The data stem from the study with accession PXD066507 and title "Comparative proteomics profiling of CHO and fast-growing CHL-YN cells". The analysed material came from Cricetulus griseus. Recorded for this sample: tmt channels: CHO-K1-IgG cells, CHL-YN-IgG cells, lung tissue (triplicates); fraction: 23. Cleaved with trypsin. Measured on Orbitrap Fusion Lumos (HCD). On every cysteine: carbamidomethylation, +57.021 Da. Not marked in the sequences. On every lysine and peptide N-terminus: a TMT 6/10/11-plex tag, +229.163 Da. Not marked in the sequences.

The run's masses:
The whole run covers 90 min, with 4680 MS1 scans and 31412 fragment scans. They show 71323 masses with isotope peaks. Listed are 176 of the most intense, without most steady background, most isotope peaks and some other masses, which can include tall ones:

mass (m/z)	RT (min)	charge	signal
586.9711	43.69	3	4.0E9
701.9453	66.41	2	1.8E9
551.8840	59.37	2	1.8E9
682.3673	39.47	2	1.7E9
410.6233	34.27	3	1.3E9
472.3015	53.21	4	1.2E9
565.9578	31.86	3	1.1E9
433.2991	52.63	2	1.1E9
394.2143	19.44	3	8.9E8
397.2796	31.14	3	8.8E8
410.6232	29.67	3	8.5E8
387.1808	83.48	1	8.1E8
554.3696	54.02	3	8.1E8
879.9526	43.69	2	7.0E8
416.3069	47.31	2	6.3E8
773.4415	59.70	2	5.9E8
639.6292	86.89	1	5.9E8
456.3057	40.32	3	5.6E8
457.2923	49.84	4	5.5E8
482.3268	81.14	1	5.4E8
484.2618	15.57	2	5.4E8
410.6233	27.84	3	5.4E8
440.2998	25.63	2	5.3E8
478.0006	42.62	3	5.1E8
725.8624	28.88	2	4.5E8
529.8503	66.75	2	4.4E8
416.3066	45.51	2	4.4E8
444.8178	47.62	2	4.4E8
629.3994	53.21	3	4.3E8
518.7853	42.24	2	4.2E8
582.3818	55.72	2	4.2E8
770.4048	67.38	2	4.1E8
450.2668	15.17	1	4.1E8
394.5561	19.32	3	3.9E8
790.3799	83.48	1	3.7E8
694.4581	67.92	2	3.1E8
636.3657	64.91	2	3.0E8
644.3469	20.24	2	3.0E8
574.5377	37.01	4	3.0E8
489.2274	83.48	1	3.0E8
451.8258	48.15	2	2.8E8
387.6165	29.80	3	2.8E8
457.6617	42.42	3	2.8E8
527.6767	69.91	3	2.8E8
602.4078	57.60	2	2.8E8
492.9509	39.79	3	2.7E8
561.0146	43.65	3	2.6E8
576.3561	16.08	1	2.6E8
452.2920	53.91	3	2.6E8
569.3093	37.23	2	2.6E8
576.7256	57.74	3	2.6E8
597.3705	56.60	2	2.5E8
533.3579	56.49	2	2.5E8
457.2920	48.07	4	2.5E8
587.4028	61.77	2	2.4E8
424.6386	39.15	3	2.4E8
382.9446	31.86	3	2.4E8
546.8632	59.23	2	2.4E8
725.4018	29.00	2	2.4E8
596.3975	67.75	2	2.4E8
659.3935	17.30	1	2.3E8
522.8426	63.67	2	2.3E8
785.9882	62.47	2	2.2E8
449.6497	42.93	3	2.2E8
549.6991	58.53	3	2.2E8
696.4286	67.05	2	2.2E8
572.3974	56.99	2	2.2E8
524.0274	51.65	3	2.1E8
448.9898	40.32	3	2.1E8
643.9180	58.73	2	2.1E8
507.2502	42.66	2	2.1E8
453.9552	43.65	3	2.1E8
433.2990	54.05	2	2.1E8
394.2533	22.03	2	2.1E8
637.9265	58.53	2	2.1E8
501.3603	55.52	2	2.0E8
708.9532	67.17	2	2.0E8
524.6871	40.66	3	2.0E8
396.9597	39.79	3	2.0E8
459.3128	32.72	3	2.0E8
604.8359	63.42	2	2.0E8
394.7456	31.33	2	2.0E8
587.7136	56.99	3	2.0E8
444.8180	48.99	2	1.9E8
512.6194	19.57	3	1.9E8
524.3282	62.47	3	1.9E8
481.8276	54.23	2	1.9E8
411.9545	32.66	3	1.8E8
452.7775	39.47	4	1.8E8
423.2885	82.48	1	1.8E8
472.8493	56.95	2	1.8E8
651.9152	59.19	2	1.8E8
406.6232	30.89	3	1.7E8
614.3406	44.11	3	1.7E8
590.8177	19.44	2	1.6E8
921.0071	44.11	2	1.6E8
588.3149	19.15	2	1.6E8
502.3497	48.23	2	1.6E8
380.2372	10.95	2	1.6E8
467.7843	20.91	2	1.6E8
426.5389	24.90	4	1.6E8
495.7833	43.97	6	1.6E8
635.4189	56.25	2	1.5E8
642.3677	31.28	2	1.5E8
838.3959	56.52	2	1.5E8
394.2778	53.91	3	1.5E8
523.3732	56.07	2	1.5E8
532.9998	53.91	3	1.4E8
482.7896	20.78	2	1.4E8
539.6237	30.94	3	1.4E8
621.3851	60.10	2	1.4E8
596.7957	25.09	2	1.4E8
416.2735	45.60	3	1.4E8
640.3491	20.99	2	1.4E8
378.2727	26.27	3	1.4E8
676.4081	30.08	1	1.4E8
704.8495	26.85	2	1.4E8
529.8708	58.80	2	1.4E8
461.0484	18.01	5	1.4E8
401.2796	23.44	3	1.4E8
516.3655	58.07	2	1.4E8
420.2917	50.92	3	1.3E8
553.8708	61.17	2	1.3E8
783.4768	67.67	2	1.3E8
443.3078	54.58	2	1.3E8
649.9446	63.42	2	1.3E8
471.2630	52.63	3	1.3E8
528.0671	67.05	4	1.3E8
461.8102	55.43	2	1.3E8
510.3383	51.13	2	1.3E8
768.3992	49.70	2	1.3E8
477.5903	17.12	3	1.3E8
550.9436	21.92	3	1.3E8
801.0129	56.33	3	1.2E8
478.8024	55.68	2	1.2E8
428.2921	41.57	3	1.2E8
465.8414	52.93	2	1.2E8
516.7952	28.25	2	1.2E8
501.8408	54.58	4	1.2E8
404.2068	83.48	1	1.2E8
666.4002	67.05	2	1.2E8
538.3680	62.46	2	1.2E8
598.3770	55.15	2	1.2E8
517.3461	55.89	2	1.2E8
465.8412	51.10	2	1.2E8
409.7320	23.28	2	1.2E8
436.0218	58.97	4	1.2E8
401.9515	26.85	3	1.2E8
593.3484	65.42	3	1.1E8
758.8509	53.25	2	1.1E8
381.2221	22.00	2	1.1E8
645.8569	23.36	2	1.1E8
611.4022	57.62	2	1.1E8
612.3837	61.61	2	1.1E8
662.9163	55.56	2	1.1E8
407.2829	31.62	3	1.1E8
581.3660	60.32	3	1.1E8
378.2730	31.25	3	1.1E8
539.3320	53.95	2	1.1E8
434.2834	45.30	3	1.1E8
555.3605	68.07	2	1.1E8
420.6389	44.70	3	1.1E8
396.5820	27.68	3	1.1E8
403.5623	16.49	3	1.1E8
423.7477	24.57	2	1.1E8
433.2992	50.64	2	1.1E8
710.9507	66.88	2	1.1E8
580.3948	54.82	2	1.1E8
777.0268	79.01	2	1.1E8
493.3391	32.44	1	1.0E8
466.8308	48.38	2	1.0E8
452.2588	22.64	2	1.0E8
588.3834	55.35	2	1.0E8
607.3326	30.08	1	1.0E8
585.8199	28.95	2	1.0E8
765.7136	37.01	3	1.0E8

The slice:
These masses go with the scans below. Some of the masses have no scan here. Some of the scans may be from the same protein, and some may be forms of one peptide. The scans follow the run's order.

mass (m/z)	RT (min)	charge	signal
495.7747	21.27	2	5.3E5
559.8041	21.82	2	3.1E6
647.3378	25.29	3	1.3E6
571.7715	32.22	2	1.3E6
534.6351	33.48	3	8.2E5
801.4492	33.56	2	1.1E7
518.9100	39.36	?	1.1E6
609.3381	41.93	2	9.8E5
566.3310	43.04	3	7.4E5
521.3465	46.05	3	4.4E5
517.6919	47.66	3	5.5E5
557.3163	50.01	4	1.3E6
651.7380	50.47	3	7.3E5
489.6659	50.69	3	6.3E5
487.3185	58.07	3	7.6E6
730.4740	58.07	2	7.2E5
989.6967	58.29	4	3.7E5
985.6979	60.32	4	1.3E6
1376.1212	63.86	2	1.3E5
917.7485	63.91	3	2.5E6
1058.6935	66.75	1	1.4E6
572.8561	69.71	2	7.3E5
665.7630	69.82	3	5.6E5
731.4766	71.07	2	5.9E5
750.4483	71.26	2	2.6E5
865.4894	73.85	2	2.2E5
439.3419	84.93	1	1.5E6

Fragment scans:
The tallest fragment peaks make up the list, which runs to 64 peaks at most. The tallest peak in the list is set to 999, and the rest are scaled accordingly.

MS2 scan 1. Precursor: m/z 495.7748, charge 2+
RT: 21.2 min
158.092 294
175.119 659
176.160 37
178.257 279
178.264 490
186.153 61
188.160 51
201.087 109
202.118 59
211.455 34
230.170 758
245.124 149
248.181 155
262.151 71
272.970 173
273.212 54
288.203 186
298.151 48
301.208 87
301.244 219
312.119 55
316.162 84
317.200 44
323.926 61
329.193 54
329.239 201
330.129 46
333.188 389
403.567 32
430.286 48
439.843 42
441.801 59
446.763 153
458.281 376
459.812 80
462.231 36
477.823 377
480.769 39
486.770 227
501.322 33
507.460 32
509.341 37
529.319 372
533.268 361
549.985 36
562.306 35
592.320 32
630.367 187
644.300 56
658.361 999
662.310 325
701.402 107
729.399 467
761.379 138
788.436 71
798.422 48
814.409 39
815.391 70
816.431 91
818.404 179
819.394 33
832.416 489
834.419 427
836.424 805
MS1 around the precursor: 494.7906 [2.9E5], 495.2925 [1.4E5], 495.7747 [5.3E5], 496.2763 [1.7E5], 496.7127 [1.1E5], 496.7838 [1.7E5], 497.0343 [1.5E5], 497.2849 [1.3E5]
Sequence: VEAEASR (confident, 99%)
From: NGFI-A-binding protein 2 (Nab2, G3HW31)
Peaks accounted for:
158.092 y1-17
175.119 y1
201.087 int(EA)
230.170 whole tag
245.124 y2-17
262.151 y2
301.244 a1
312.119 int(EAE-18)
316.162 y3-17
329.239 b1
330.129 int(EAE)
333.188 y3
430.286 a2
458.281 b2
462.231 y4
486.770 p-18^2
501.322 a3
529.319 b3
533.268 y5
630.367 a4
644.300 y6-18
658.361 b4
662.310 y6
701.402 a5
729.399 b5
788.436 a6
798.422 b6-18
816.431 b6

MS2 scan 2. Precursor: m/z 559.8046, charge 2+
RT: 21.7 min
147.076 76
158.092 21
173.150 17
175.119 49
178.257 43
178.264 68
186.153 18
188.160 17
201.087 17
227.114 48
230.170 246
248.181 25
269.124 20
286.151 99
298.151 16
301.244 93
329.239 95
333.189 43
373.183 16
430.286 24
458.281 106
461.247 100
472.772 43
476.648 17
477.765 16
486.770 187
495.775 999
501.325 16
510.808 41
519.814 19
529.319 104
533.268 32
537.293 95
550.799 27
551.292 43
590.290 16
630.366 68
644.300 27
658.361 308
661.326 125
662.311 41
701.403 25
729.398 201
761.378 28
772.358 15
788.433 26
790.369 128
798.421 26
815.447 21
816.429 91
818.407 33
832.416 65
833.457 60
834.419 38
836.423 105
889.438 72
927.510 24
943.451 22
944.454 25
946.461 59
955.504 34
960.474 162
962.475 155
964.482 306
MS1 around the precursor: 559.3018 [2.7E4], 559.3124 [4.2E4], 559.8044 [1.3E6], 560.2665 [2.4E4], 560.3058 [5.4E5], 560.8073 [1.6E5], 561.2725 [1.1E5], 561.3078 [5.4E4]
Compared with scan 1, this peptide measures about 128.06 Da heavier. Recurring here: that scan's b1, b2, b3, b4, b5 and b6. Moved by the same mass: scan 1's y3 to 461.247 (y4 here), y4 to 590.290 (y5 here), y5 to 661.326 (y6 here), y6 to 790.369 (y7 here).
Sequence: VEAEASRQ (confident, 99%)
From: NGFI-A-binding protein 2 (Nab2, G3HW31)
Peaks accounted for:
147.076 y1
230.170 whole tag
286.151 y2-17
301.244 a1
329.239 b1
373.183 y3-17
430.286 a2
458.281 b2
461.247 y4
477.765 b7-18^2
486.770 b7^2
501.325 a3
529.319 b3
550.799 p-18^2
551.292 p-17^2
590.290 y5
630.366 a4
644.300 y6-17
658.361 b4
661.326 y6
701.403 a5
729.398 b5
772.358 y7-18
788.433 a6
790.369 y7
798.421 b6-18
816.429 b6
955.504 b7-17

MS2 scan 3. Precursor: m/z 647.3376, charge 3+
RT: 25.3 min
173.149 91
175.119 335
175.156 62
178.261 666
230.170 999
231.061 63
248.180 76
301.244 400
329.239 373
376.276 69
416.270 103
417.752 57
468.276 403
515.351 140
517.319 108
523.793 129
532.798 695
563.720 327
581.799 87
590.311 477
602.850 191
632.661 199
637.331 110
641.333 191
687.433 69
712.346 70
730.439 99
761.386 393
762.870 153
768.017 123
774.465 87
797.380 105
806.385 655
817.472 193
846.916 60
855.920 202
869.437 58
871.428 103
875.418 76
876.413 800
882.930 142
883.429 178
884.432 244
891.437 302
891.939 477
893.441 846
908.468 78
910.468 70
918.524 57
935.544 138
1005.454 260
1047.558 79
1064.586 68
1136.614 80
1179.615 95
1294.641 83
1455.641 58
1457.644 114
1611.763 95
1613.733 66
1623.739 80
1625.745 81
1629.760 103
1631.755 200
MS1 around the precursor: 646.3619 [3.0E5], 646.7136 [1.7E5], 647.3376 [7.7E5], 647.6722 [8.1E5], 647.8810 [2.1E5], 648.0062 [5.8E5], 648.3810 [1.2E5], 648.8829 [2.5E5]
Sequence: VSTEDDETSSQKR (confident, 99%)
From: Zinc finger protein (H671_4g11517, A0A061I8V9)
Peaks accounted for:
175.119 y1
230.170 whole tag
231.061 int(DD)
301.244 a1
329.239 b1
416.270 b2
417.752 y5^2
468.276 y6^2
515.351 y2-17
517.319 b3
523.793 y7-18^2
532.798 y7^2
581.799 y8-17^2
590.311 y8^2
641.333 p-18^3
712.346 y10^2
730.439 y4-17
761.386 b5
762.870 y11^2
797.380 y12-18^2
806.385 y12^2
817.472 y5-17
876.413 b6
918.524 y6-17
935.544 y6
1005.454 b7
1047.558 y7-17
1064.586 y7
1179.615 y8
1294.641 y9
1611.763 y12

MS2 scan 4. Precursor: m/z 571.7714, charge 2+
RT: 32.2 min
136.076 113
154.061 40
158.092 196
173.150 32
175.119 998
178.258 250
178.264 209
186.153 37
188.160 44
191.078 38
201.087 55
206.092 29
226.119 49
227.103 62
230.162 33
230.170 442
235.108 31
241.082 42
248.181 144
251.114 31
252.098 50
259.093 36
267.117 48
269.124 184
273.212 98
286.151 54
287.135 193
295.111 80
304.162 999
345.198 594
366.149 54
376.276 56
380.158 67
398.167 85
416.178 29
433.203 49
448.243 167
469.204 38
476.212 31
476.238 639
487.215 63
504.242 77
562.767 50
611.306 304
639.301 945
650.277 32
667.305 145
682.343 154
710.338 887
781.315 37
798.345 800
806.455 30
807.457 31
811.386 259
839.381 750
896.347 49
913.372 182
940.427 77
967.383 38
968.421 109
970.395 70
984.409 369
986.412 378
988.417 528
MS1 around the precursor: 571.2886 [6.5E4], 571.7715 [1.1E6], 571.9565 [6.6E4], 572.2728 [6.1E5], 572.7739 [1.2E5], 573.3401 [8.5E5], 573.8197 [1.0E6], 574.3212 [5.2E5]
Sequence: DMYAEER (confident, 99%)
From: Alkyl transferase (Dhdds, A0A061IHF3)
Peaks accounted for:
136.076 Imm-Y
158.092 y1-17
175.119 y1
201.087 int(AE)
230.170 whole tag
235.108 int(YA)
241.082 int(EE-18)
259.093 int(EE)
267.117 int(MY-28)
286.151 y2-18
287.135 y2-17
295.111 int(MY)
304.162 y2
345.198 b1
366.149 int(MYA)
416.178 y3-17
433.203 y3
448.243 a2
476.238 b2
487.215 y4-17
504.242 y4
562.767 p-18^2
611.306 a3
639.301 b3
650.277 y5-17
667.305 y5
682.343 a4
710.338 b4
781.315 y6-17
798.345 y6
811.386 a5
839.381 b5
940.427 a6
968.421 b6

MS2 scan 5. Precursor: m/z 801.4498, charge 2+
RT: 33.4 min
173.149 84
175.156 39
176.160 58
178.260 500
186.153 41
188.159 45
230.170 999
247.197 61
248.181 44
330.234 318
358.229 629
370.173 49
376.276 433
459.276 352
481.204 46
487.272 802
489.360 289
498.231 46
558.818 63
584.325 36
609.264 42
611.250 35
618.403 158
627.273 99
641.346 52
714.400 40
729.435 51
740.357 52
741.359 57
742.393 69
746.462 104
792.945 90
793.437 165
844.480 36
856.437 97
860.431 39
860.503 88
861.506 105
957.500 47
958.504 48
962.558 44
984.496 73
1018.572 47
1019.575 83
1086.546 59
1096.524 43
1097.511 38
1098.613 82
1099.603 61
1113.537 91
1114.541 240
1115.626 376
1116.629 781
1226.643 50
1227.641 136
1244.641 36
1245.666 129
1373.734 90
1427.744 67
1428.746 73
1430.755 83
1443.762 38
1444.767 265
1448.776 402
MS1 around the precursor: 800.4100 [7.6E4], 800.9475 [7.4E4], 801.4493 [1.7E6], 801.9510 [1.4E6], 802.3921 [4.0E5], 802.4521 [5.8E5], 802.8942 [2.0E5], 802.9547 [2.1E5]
Sequence: QEPGTNQEIK (confident, 99%)
From: Glutathione peroxidase (I79_009215, G3HF60)
Peaks accounted for:
230.170 whole tag
330.234 a1
358.229 b1
370.173 int(PGTN)
376.276 y1
459.276 a2
487.272 b2
489.360 y2
498.231 int(PGTNQ)
584.325 b3
618.403 y3
627.273 int(PGTNQE)
641.346 b4
714.400 a5
729.435 y4-17
742.393 b5
746.462 y4
856.437 b6
860.503 y5
984.496 b7
1018.572 y7
1113.537 b8
1115.626 y8
1227.641 y9-17

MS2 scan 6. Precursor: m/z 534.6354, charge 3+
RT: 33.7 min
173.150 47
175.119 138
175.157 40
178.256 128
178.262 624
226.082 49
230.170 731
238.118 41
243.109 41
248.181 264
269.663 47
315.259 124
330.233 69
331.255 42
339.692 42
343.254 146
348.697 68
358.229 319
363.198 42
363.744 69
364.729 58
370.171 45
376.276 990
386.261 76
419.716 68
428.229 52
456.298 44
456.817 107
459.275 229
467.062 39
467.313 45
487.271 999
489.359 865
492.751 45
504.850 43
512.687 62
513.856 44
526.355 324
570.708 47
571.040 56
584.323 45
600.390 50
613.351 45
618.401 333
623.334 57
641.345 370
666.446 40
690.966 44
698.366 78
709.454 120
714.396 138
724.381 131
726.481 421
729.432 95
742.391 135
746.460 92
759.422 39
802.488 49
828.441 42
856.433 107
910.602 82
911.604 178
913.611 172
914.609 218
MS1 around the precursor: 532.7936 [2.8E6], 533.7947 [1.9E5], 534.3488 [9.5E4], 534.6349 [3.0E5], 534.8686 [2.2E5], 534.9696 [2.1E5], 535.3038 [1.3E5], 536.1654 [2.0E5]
Same neutral mass as scan 5, in a different charge state and at about the same time. The peaks in common include that scan's b3, b4, b5, b6, y1, y2, y3 and y4.
Sequence: QEPGTNQEIK (confident, 99%)
From: Glutathione peroxidase (I79_009215, G3HF60)
Peaks accounted for:
230.170 whole tag
243.109 int(NQ)
330.233 a1
358.229 b1
364.729 y4-18^2
370.171 int(PGTN)
376.276 y1
459.275 a2
487.271 b2
489.359 y2
584.323 b3
600.390 y3-18
613.351 a4
618.401 y3
623.334 b4-18
641.345 b4
714.396 a5
724.381 b5-18
729.432 y4-17
742.391 b5
746.460 y4
828.441 a6
856.433 b6

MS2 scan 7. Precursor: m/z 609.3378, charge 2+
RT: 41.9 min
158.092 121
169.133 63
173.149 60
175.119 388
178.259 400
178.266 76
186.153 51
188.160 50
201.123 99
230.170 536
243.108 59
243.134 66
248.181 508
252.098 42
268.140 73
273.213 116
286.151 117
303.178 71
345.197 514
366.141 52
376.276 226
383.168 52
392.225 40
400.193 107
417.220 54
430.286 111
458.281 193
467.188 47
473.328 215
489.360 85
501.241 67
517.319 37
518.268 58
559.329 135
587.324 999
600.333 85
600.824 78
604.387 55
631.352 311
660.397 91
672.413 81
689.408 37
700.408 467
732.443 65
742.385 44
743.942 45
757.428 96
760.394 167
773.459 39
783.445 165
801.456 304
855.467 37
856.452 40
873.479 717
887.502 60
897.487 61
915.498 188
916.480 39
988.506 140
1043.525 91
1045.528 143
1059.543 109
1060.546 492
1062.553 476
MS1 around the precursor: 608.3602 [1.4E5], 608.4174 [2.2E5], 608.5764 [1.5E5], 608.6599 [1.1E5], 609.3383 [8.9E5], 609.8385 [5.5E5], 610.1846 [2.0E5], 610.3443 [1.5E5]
Sequence: DLELTNQR (confident, 99%)
From: Cerebellar degeneration-related protein 2-like isoform X2 (Cdr2l, A0A9J7GDP3)
Peaks accounted for:
158.092 y1-17
175.119 y1
230.170 whole tag
243.108 int(NQ)
243.134 int(LE)
286.151 y2-17
303.178 y2
345.197 b1
400.193 y3-17
417.220 y3
430.286 a2
458.281 b2
501.241 y4-17
518.268 y4
559.329 a3
587.324 b3
600.333 p-18^2
600.824 p-17^2
631.352 y5
672.413 a4
700.408 b4
742.385 y6-18
760.394 y6
773.459 a5
783.445 b5-18
801.456 b5
855.467 y7-18
856.452 y7-17
873.479 y7
887.502 a6
897.487 b6-18
915.498 b6

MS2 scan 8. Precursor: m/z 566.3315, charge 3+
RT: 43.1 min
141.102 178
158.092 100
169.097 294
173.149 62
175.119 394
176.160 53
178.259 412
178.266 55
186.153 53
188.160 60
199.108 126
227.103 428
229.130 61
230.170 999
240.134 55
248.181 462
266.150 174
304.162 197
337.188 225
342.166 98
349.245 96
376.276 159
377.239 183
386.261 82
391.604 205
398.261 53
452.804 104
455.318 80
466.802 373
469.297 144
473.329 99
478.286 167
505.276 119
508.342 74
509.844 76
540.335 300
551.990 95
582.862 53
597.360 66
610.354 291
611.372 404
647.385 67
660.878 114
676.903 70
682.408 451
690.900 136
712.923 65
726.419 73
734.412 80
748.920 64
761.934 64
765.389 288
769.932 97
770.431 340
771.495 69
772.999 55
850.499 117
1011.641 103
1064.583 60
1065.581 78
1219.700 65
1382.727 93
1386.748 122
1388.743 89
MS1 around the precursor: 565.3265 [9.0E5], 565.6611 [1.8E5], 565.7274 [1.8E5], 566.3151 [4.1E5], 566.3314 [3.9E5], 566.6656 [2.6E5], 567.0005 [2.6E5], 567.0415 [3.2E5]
Sequence: FTPKPYTSAAR (confident, 99%)
From: Zona occludens protein 1 (Tjp1, A0A9J7JLA0)
Peaks accounted for:
158.092 y1-17
175.119 y1
229.130 y2-17
230.170 whole tag
349.245 a1
377.239 b1
466.802 b4^2
478.286 b2
505.276 y5
610.354 y9^2
647.385 b7^2
660.878 y10^2
690.900 b8^2
726.419 b9^2
761.934 b10^2
765.389 y7
1011.641 b5-18
1219.700 y9

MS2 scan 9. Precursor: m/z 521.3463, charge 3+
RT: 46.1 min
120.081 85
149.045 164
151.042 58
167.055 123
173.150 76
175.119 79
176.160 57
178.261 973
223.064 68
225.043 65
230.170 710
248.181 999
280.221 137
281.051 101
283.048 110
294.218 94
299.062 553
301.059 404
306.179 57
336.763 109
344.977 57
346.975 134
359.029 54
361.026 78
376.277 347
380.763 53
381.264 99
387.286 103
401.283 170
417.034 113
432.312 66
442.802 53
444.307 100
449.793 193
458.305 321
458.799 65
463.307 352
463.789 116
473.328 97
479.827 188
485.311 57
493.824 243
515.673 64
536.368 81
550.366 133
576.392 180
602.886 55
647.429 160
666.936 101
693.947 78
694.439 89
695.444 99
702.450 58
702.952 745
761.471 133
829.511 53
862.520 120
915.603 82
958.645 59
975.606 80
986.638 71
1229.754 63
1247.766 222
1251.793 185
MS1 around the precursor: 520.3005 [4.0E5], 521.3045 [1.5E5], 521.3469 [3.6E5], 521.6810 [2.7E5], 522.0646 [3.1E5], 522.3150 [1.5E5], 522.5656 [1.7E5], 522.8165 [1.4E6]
Sequence: KLTNALSK (confident, 99%)
From: Dystrobrevin alpha (I79_007105, G3H9M8)
Peaks accounted for:
230.170 whole tag
294.218 b1^2
376.277 y1
401.283 b3^2
449.793 b4-17^2
458.305 b4^2
463.307 y2
485.311 b5-17^2
493.824 b5^2
515.673 p-17^3
550.366 b6^2
576.392 y3
647.429 y4
761.471 y5
862.520 y6
915.603 b4
958.645 a5
975.606 y7
986.638 b5

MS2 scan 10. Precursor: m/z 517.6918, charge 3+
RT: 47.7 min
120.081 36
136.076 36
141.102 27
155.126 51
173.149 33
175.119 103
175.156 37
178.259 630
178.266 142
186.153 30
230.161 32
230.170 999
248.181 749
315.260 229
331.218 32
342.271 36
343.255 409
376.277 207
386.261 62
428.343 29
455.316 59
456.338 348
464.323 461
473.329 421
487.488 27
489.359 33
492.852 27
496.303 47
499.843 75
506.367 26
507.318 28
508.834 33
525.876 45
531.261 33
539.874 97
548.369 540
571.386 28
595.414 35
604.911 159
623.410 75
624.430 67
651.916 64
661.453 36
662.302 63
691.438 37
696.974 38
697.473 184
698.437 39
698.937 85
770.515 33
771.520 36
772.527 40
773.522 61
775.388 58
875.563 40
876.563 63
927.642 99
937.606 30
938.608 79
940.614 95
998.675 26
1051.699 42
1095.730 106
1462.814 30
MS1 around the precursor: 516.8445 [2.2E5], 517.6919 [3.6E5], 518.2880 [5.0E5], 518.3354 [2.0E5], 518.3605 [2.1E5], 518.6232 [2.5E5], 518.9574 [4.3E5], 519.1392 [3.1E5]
Sequence: IIPAPKPK (confident, 99%)
From: Histone-lysine N-methyltransferase (Kmt2a, A0A8C2MM69)
Peaks accounted for:
230.170 whole tag
315.260 a1
343.255 b1
376.277 y1
428.343 a2
455.316 y2-18
456.338 b2
464.323 y4^2
473.329 y2
499.843 y5^2
539.874 b6^2
548.369 y6^2
604.911 y7^2
623.410 int(PAPK)
624.430 b4
927.642 y4
998.675 y5
1095.730 y6

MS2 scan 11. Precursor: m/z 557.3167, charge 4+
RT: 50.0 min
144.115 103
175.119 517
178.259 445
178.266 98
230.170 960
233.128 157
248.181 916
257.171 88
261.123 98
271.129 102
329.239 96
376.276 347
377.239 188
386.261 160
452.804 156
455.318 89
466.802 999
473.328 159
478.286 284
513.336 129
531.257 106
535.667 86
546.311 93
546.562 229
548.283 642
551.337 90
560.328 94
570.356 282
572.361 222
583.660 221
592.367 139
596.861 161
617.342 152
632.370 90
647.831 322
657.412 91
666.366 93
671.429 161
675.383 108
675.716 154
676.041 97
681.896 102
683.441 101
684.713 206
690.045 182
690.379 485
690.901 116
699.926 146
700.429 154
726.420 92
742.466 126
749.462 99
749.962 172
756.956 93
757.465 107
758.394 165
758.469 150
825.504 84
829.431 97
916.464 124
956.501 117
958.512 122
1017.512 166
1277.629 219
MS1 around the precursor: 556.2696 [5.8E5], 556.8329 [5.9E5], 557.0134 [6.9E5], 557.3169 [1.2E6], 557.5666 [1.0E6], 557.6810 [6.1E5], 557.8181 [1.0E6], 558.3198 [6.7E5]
Relative to scan 8, this peptide measures about 529.27 Da heavier. The peaks in common include that scan's b1, b2, b4^2, b8^2, b9^2 and y1.
Sequence: FTPKPYTSAARPFER (confident, 99%)
From: Zona occludens protein 1 (Tjp1, A0A9J7JLA0)
Peaks accounted for:
175.119 y1
230.170 whole tag
377.239 b1
466.802 b4^2
478.286 b2
531.257 y4-17
548.283 y4
560.328 b11^3
583.660 y13^3
596.861 b6^2
617.342 y14^3
647.831 y11^2
681.896 b8-18^2
684.713 b14^3
690.901 b8^2
726.420 b9^2
758.394 y6-17
829.431 y7-17
916.464 y8-17
1017.512 y9-17
1277.629 y11-17

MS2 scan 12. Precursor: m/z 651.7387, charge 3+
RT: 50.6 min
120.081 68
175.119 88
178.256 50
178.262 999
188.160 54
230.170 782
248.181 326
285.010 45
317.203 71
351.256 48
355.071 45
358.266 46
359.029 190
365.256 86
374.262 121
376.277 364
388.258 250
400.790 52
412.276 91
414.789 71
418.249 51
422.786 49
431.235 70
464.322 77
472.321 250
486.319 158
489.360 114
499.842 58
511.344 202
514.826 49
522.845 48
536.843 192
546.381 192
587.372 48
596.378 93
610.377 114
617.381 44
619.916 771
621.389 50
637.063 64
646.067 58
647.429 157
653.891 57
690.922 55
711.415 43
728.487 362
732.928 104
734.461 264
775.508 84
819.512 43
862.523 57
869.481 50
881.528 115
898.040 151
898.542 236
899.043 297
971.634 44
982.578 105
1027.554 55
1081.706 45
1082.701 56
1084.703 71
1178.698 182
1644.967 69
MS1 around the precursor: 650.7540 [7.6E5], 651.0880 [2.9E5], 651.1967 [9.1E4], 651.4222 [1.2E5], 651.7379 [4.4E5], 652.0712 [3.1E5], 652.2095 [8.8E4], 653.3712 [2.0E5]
Sequence: STKPVTFSTGIK (confident, 99%)
From: CDK-activating kinase assembly factor MAT1 (Mnat1, A0A8C2M2X6)
Peaks accounted for:
120.081 Imm-F
230.170 whole tag
317.203 b1
358.266 y1-18
376.277 y1
388.258 b3^2
418.249 b2
486.319 b5^2
489.360 y2
536.843 b6^2
546.381 y3
610.377 b7^2
646.067 p-17^3
647.429 y4
653.891 b8^2
732.928 b10^2
734.461 y5
775.508 b3
881.528 y6
971.634 b5
982.578 y7
1178.698 y9

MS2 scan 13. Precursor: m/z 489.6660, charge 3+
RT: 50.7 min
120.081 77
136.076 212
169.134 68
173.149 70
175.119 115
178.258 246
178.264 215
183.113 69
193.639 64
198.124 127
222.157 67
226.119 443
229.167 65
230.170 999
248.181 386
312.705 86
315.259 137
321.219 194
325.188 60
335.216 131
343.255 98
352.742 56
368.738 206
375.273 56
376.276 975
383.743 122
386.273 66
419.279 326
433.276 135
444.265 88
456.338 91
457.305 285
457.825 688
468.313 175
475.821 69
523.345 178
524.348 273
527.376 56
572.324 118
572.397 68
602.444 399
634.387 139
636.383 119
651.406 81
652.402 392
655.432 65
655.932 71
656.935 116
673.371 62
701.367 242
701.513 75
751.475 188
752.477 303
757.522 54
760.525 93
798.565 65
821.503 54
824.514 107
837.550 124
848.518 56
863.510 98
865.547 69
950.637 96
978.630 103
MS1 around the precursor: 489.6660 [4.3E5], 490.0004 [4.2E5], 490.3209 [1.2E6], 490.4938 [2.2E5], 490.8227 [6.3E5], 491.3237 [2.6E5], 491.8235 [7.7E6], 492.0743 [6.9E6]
Sequence: RVPSPVLIK (confident, 99%)
From: RRP12-like protein (I79_003416, G3GZW7)
Peaks accounted for:
193.639 b1^2
230.170 whole tag
335.216 b4^2
376.276 y1
383.743 b5^2
386.273 b1
433.276 b6^2
468.313 b2-17
602.444 y3
652.402 b4-17
701.513 y4
798.565 y5
837.550 a6
848.518 b6-17
865.547 b6
950.637 a7
978.630 b7

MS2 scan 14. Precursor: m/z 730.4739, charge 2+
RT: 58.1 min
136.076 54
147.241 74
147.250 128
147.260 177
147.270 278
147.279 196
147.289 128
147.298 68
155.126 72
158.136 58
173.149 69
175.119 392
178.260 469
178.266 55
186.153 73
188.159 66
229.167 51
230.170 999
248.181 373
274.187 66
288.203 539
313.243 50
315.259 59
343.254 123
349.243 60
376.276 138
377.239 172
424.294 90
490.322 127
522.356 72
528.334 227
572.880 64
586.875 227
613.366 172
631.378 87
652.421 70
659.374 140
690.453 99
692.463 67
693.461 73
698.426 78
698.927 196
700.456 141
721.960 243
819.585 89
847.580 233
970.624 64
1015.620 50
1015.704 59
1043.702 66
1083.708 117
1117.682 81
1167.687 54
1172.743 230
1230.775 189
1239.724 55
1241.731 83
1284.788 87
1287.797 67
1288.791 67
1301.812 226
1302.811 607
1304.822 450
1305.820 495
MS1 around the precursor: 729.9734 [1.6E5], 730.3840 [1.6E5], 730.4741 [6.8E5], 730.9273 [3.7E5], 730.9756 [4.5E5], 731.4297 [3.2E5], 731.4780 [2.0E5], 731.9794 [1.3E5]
Sequence: FLKPVELR (confident, 99%)
From: Zona occludens protein 1 (Tjp1, A0A9J7JLA0)
Peaks accounted for:
175.119 y1
230.170 whole tag
288.203 y2
349.243 a1
377.239 b1
490.322 b2
522.356 b5^2
586.875 b6^2
613.366 y5
721.960 p-17^2
819.585 a3
847.580 b3
970.624 y6
1015.704 a5
1043.702 b5
1083.708 y7
1172.743 b6

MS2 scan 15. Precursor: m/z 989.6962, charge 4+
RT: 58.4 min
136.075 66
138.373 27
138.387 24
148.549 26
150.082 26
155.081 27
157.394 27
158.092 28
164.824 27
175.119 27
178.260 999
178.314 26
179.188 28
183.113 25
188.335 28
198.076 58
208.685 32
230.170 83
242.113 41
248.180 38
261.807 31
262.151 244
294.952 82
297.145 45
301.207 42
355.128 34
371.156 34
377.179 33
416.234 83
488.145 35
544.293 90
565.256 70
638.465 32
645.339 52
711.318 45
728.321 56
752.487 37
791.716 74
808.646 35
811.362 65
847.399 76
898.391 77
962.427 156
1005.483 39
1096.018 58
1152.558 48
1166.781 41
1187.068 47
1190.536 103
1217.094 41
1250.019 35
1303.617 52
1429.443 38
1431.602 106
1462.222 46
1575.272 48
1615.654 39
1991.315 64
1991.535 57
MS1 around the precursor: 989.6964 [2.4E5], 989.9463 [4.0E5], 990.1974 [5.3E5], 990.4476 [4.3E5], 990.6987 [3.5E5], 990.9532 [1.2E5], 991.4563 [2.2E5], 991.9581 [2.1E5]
Sequence: ADGATSDDLDLHDDRLSYLSAPGSEYSM[Oxidation]YSTDSR (fairly confident, 90%)
From: Zona occludens protein 1 (Tjp1, A0A9J7JLA0)
Peaks accounted for:
136.075 Imm-Y
158.092 y1-17
175.119 y1
230.170 whole tag
242.113 int(PGS)
262.151 y2
301.207 b1
371.156 int(PGSE)
377.179 y3
416.234 b2
544.293 b4
565.256 y5
645.339 b5
728.321 y6
811.362 y7-64
847.399 b7
898.391 y8-64
962.427 b8
1190.536 b10
1303.617 b11
1431.602 y13-64

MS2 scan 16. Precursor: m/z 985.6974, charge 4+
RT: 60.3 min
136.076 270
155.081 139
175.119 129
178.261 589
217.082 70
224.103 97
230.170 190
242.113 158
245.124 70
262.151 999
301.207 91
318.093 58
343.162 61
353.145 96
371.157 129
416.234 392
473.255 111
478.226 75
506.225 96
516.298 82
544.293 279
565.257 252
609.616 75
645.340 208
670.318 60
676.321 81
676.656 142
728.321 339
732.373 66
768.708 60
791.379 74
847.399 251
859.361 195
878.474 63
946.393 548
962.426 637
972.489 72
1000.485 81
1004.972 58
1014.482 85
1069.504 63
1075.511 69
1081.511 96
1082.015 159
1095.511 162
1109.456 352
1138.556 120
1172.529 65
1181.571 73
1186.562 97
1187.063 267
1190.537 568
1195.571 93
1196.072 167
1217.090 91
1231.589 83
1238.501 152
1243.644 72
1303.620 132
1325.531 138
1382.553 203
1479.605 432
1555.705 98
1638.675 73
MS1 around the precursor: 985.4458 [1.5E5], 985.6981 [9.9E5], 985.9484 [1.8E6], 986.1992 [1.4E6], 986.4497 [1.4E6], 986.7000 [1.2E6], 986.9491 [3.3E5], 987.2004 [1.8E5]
Compared with scan 15, this peptide measures about 16.00 Da lighter. Shared peaks include that scan's b7, b8, b10, b11, y1, y2, y5 and y6.
Sequence: ADGATSDDLDLHDDRLSYLSAPGSEYSMYSTDSR (confident, 99%)
From: Zona occludens protein 1 (Tjp1, A0A9J7JLA0)
Peaks accounted for:
136.076 Imm-Y
155.081 int(PG)
175.119 y1
217.082 int(SE)
224.103 int(PGS-18)
230.170 whole tag
242.113 int(PGS)
245.124 y2-17
262.151 y2
301.207 b1
318.093 int(SDD)
371.157 int(PGSE)
416.234 b2
473.255 b3
478.226 y4
516.298 a4
544.293 b4
565.257 y5
609.616 b15^3
645.340 b5
676.321 b17^3
676.656 b17^3 13C
728.321 y6
732.373 b6
847.399 b7
859.361 y7
946.393 y8
962.426 b8
1004.972 b17-18^2
1075.511 b9
1095.511 b18^2
1109.456 y9
1172.529 b10-18
1186.562 b20-18^2
1187.063 b20-17^2
1190.537 b10
1195.571 b20^2
1196.072 b20^2 13C
1238.501 y10
1303.620 b11
1325.531 y11
1382.553 y12
1479.605 y13
1555.705 b13

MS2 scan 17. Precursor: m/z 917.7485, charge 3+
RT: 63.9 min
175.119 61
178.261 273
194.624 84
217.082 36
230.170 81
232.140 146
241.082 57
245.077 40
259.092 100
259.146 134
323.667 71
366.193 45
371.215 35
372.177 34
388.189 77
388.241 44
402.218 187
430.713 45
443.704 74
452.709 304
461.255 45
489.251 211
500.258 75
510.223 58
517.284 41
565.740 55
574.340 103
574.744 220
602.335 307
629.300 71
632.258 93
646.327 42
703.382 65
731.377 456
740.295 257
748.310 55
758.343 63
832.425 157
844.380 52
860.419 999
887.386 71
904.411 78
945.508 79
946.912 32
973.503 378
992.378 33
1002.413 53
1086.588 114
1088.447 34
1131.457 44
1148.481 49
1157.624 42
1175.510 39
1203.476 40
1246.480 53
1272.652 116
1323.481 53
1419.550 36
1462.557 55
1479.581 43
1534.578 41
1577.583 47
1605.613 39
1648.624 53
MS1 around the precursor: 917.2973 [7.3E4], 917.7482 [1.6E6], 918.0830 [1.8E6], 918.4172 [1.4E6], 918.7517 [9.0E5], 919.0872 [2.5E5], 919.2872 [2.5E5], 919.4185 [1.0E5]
Sequence: GDSIEEILADSEDEDEEEERGR (confident, 99%)
From: RRP12-like protein (I79_003416, G3GZW7)
Peaks accounted for:
175.119 y1
194.624 y3^2
217.082 int(SE)
230.170 whole tag
232.140 y2
241.082 int(EE-18)
245.077 int(ED)
259.092 int(EE)
259.146 y4^2
323.667 y5^2
371.215 y3-17
372.177 int(IEE)
388.189 y6^2
388.241 y3
402.218 b2
443.704 y7-18^2
452.709 y7^2
461.255 a3
489.251 b3
500.258 y4-17
510.223 y8^2
517.284 y4
565.740 y9-18^2
574.340 a4
574.744 y9^2
602.335 b4
629.300 y5-17
632.258 y10^2
646.327 y5
703.382 a5
731.377 b5
740.295 y12^2
758.343 y6-17
832.425 a6
860.419 b6
887.386 y7-17
904.411 y7
945.508 a7
973.503 b7
1002.413 y8-17
1086.588 b8
1131.457 y9-17
1148.481 y9
1157.624 b9
1175.510 y20^2
1246.480 y10-17
1272.652 b10
1462.557 y12-17
1479.581 y12
1577.583 y13-17
1648.624 y14-17

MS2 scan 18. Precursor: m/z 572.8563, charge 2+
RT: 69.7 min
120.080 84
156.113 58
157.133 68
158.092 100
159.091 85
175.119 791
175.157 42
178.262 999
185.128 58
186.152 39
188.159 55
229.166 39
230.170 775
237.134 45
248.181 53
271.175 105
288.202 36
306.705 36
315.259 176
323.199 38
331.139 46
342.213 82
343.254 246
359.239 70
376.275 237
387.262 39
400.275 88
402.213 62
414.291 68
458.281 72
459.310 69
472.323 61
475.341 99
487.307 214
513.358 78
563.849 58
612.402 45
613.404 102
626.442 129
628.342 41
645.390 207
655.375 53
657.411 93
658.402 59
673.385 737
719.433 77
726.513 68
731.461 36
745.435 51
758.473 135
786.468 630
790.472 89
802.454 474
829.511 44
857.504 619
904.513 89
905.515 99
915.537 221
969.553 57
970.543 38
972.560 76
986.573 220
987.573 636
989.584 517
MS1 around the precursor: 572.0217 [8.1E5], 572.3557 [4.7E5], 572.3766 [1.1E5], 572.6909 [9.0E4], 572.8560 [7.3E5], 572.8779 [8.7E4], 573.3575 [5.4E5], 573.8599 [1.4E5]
Sequence: LGSWLAIR (confident, 99%)
From: Zona occludens protein 1 (Tjp1, A0A9J7JLA0)
Peaks accounted for:
157.133 int(LA-28)
158.092 y1-17
159.091 Imm-W
175.119 y1
185.128 int(LA)
230.170 whole tag
271.175 y2-17
288.202 y2
315.259 a1
331.139 int(GSW)
342.213 y3-17
343.254 b1
359.239 y3
400.275 b2
459.310 a3
472.323 y4
487.307 b3
563.849 p-18^2
645.390 a4
655.375 b4-18
658.402 y5
673.385 b4
745.435 y6
758.473 a5
786.468 b5
802.454 y7
829.511 a6
857.504 b6

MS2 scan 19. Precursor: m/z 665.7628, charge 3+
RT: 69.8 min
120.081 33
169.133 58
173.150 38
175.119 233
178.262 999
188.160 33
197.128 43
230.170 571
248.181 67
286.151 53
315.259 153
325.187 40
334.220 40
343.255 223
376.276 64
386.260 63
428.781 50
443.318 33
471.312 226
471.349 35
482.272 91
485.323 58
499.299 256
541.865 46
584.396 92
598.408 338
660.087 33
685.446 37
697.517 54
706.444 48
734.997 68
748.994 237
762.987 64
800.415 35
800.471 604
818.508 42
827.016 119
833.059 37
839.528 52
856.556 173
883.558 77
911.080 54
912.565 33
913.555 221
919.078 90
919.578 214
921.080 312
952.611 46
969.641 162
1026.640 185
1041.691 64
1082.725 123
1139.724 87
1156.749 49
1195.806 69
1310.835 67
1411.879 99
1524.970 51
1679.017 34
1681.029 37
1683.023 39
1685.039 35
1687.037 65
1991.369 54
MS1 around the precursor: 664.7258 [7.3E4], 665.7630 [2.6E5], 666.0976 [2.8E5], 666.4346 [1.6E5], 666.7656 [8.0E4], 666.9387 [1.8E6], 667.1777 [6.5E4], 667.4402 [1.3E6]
Sequence: LQLTDLLIKPVQR (confident, 99%)
From: non-specific serine/threonine protein kinase (Trio, A0A8C2MHL9)
Peaks accounted for:
169.133 int(PV-28)
175.119 y1
197.128 int(PV)
230.170 whole tag
286.151 y2-17
315.259 a1
325.187 int(PVQ)
343.255 b1
428.781 y5^2
443.318 a2
471.312 b2
471.349 int(IK)
482.272 y4-17
485.323 y6^2
499.299 y4
541.865 y7^2
584.396 b3
598.408 y8^2
660.087 p-17^3
685.446 b4
697.517 int(LLIK)
706.444 y10^2
748.994 b9^2
762.987 y11^2
800.471 b5
818.508 y12-17^2
827.016 y12^2
839.528 y5-17
856.556 y5
911.080 b12^2
913.555 b6
952.611 y6-17
969.641 y6
1026.640 b7
1082.725 y7
1139.724 b8
1195.806 y8
1310.835 y9
1411.879 y10
1524.970 y11

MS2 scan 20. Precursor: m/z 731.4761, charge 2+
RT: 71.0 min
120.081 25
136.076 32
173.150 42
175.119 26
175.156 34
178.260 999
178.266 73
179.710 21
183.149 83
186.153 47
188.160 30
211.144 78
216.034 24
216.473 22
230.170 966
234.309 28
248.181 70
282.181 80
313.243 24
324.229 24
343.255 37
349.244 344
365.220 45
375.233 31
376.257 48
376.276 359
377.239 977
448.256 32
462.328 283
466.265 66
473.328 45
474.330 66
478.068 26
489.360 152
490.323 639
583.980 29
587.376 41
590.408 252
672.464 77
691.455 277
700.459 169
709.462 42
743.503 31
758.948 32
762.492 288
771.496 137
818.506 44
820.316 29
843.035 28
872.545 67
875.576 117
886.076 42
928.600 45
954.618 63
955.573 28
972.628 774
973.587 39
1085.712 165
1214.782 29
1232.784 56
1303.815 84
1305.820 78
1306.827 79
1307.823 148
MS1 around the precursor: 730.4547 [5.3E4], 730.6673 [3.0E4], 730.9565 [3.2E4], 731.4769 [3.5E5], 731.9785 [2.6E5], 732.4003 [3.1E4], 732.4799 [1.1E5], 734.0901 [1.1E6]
Sequence: FLPLATTLK (confident, 99%)
From: RRP12-like protein (I79_003416, G3GZW7)
Peaks accounted for:
120.081 Imm-F
183.149 int(LP-28)
211.144 int(LP)
230.170 whole tag
282.181 int(PLA)
324.229 int(LPL)
349.244 a1
376.276 y1
377.239 b1
462.328 a2
489.360 y2
490.323 b2
587.376 b3
590.408 y3
672.464 a4
691.455 y4
700.459 b4
743.503 a5
762.492 y5
771.496 b5
872.545 b6
875.576 y6
954.618 y7-18
955.573 b7-18
972.628 y7
973.587 b7
1085.712 y8

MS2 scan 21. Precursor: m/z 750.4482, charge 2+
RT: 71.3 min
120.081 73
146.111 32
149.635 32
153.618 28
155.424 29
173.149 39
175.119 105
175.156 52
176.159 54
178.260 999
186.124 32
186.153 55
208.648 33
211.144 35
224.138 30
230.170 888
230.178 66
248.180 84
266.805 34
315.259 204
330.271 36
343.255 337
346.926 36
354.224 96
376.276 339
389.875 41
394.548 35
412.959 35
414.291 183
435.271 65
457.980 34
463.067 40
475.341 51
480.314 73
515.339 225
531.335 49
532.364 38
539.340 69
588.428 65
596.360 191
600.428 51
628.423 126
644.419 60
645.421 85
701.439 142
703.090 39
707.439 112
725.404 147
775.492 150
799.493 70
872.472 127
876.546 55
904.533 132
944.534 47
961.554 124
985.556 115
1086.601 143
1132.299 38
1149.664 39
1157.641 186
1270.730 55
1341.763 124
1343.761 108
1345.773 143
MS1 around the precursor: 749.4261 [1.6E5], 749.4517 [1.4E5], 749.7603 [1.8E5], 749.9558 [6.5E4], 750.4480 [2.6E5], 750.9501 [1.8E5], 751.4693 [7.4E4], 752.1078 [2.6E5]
Sequence: LATLFEGYK (confident, 99%)
From: DALR anticodon-binding domain-containing protein 3 isoform X1 (Dalrd3, A0A9J7H026)
Peaks accounted for:
120.081 Imm-F
230.170 whole tag
315.259 a1
343.255 b1
376.276 y1
414.291 b2
515.339 b3
539.340 y2
596.360 y3
600.428 a4
628.423 b4
725.404 y4
775.492 b5
872.472 y5
876.546 a6
904.533 b6
961.554 b7
985.556 y6
1086.601 y7
1157.641 y8

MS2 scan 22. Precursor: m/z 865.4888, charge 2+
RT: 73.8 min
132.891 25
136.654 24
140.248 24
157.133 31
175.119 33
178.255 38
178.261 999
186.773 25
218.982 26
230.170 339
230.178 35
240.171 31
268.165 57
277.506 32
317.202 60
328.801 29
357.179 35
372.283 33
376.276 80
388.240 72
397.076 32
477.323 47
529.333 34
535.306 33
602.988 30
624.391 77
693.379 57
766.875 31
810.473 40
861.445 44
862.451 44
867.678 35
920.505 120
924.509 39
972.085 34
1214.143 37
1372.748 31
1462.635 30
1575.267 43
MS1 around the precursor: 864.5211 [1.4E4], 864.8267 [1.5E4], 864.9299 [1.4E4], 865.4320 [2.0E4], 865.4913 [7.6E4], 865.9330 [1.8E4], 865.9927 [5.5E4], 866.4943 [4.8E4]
Sequence: SAFGTLNWFTK (confident, 99%)
From: Anoctamin (Ano6, A0A8C2QCZ7)
Peaks accounted for:
230.170 whole tag
317.202 b1
376.276 y1
388.240 b2
477.323 y2
535.306 b3
624.391 y3
693.379 b5
810.473 y4
920.505 b7
924.509 y5

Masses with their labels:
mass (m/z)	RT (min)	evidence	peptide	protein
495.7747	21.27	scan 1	VEAEASR	Nab2
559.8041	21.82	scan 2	VEAEASRQ	Nab2
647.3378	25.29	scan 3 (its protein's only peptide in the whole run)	VSTEDDETSSQKR	Zinc finger protein (A0A061I8V9) (rests on one peptide)
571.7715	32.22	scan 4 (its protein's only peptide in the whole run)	DMYAEER	Dhdds (rests on one peptide)
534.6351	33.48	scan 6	QEPGTNQEIK	Glutathione peroxidase (G3HF60)
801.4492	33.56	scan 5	QEPGTNQEIK	Glutathione peroxidase (G3HF60)
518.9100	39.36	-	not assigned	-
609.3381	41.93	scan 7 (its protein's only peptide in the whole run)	DLELTNQR	Cdr2l (rests on one peptide)
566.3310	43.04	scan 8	FTPKPYTSAAR	Tjp1
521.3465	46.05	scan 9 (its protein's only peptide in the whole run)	KLTNALSK	Dystrobrevin alpha (G3H9M8) (rests on one peptide)
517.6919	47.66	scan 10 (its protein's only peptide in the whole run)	IIPAPKPK	Kmt2a (rests on one peptide)
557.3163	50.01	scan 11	FTPKPYTSAARPFER	Tjp1
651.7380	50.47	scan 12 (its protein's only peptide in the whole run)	STKPVTFSTGIK	Mnat1 (rests on one peptide)
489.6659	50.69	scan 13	RVPSPVLIK	RRP12-like protein (G3GZW7)
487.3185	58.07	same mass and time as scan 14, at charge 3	FLKPVELR	Tjp1
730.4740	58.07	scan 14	FLKPVELR	Tjp1
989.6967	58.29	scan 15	ADGATSDDLDLHDDRLSYLSAPGSEYSM[Oxidation]YSTDSR	Tjp1
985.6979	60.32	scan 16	ADGATSDDLDLHDDRLSYLSAPGSEYSMYSTDSR	Tjp1
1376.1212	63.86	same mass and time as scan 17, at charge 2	GDSIEEILADSEDEDEEEERGR	RRP12-like protein (G3GZW7)
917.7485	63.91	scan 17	GDSIEEILADSEDEDEEEERGR	RRP12-like protein (G3GZW7)
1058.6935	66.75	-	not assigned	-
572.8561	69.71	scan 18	LGSWLAIR	Tjp1
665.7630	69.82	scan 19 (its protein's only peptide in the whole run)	LQLTDLLIKPVQR	Trio (rests on one peptide)
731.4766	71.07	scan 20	FLPLATTLK	RRP12-like protein (G3GZW7)
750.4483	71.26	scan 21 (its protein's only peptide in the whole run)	LATLFEGYK	Dalrd3 (rests on one peptide)
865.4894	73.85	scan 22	SAFGTLNWFTK	Ano6
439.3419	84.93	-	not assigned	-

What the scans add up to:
- Scans 1 and 2: 2 peptides of NGFI-A-binding protein 2 (Nab2, G3HW31). These scans cover residues 518-525 of its 525 residues.
- Scans 8, 11, 14, 15, 16 and 18: 5 peptides of Zona occludens protein 1 (Tjp1, A0A9J7JLA0). These scans cover residues 554-561, 805-838, 1525-1539 and 1705-1712 of its 1766 residues.
- Scans 13, 17 and 20: 3 peptides of RRP12-like protein (I79_003416, G3GZW7). These scans cover residues 274-282, 687-695 and 1168-1189 of its 1390 residues.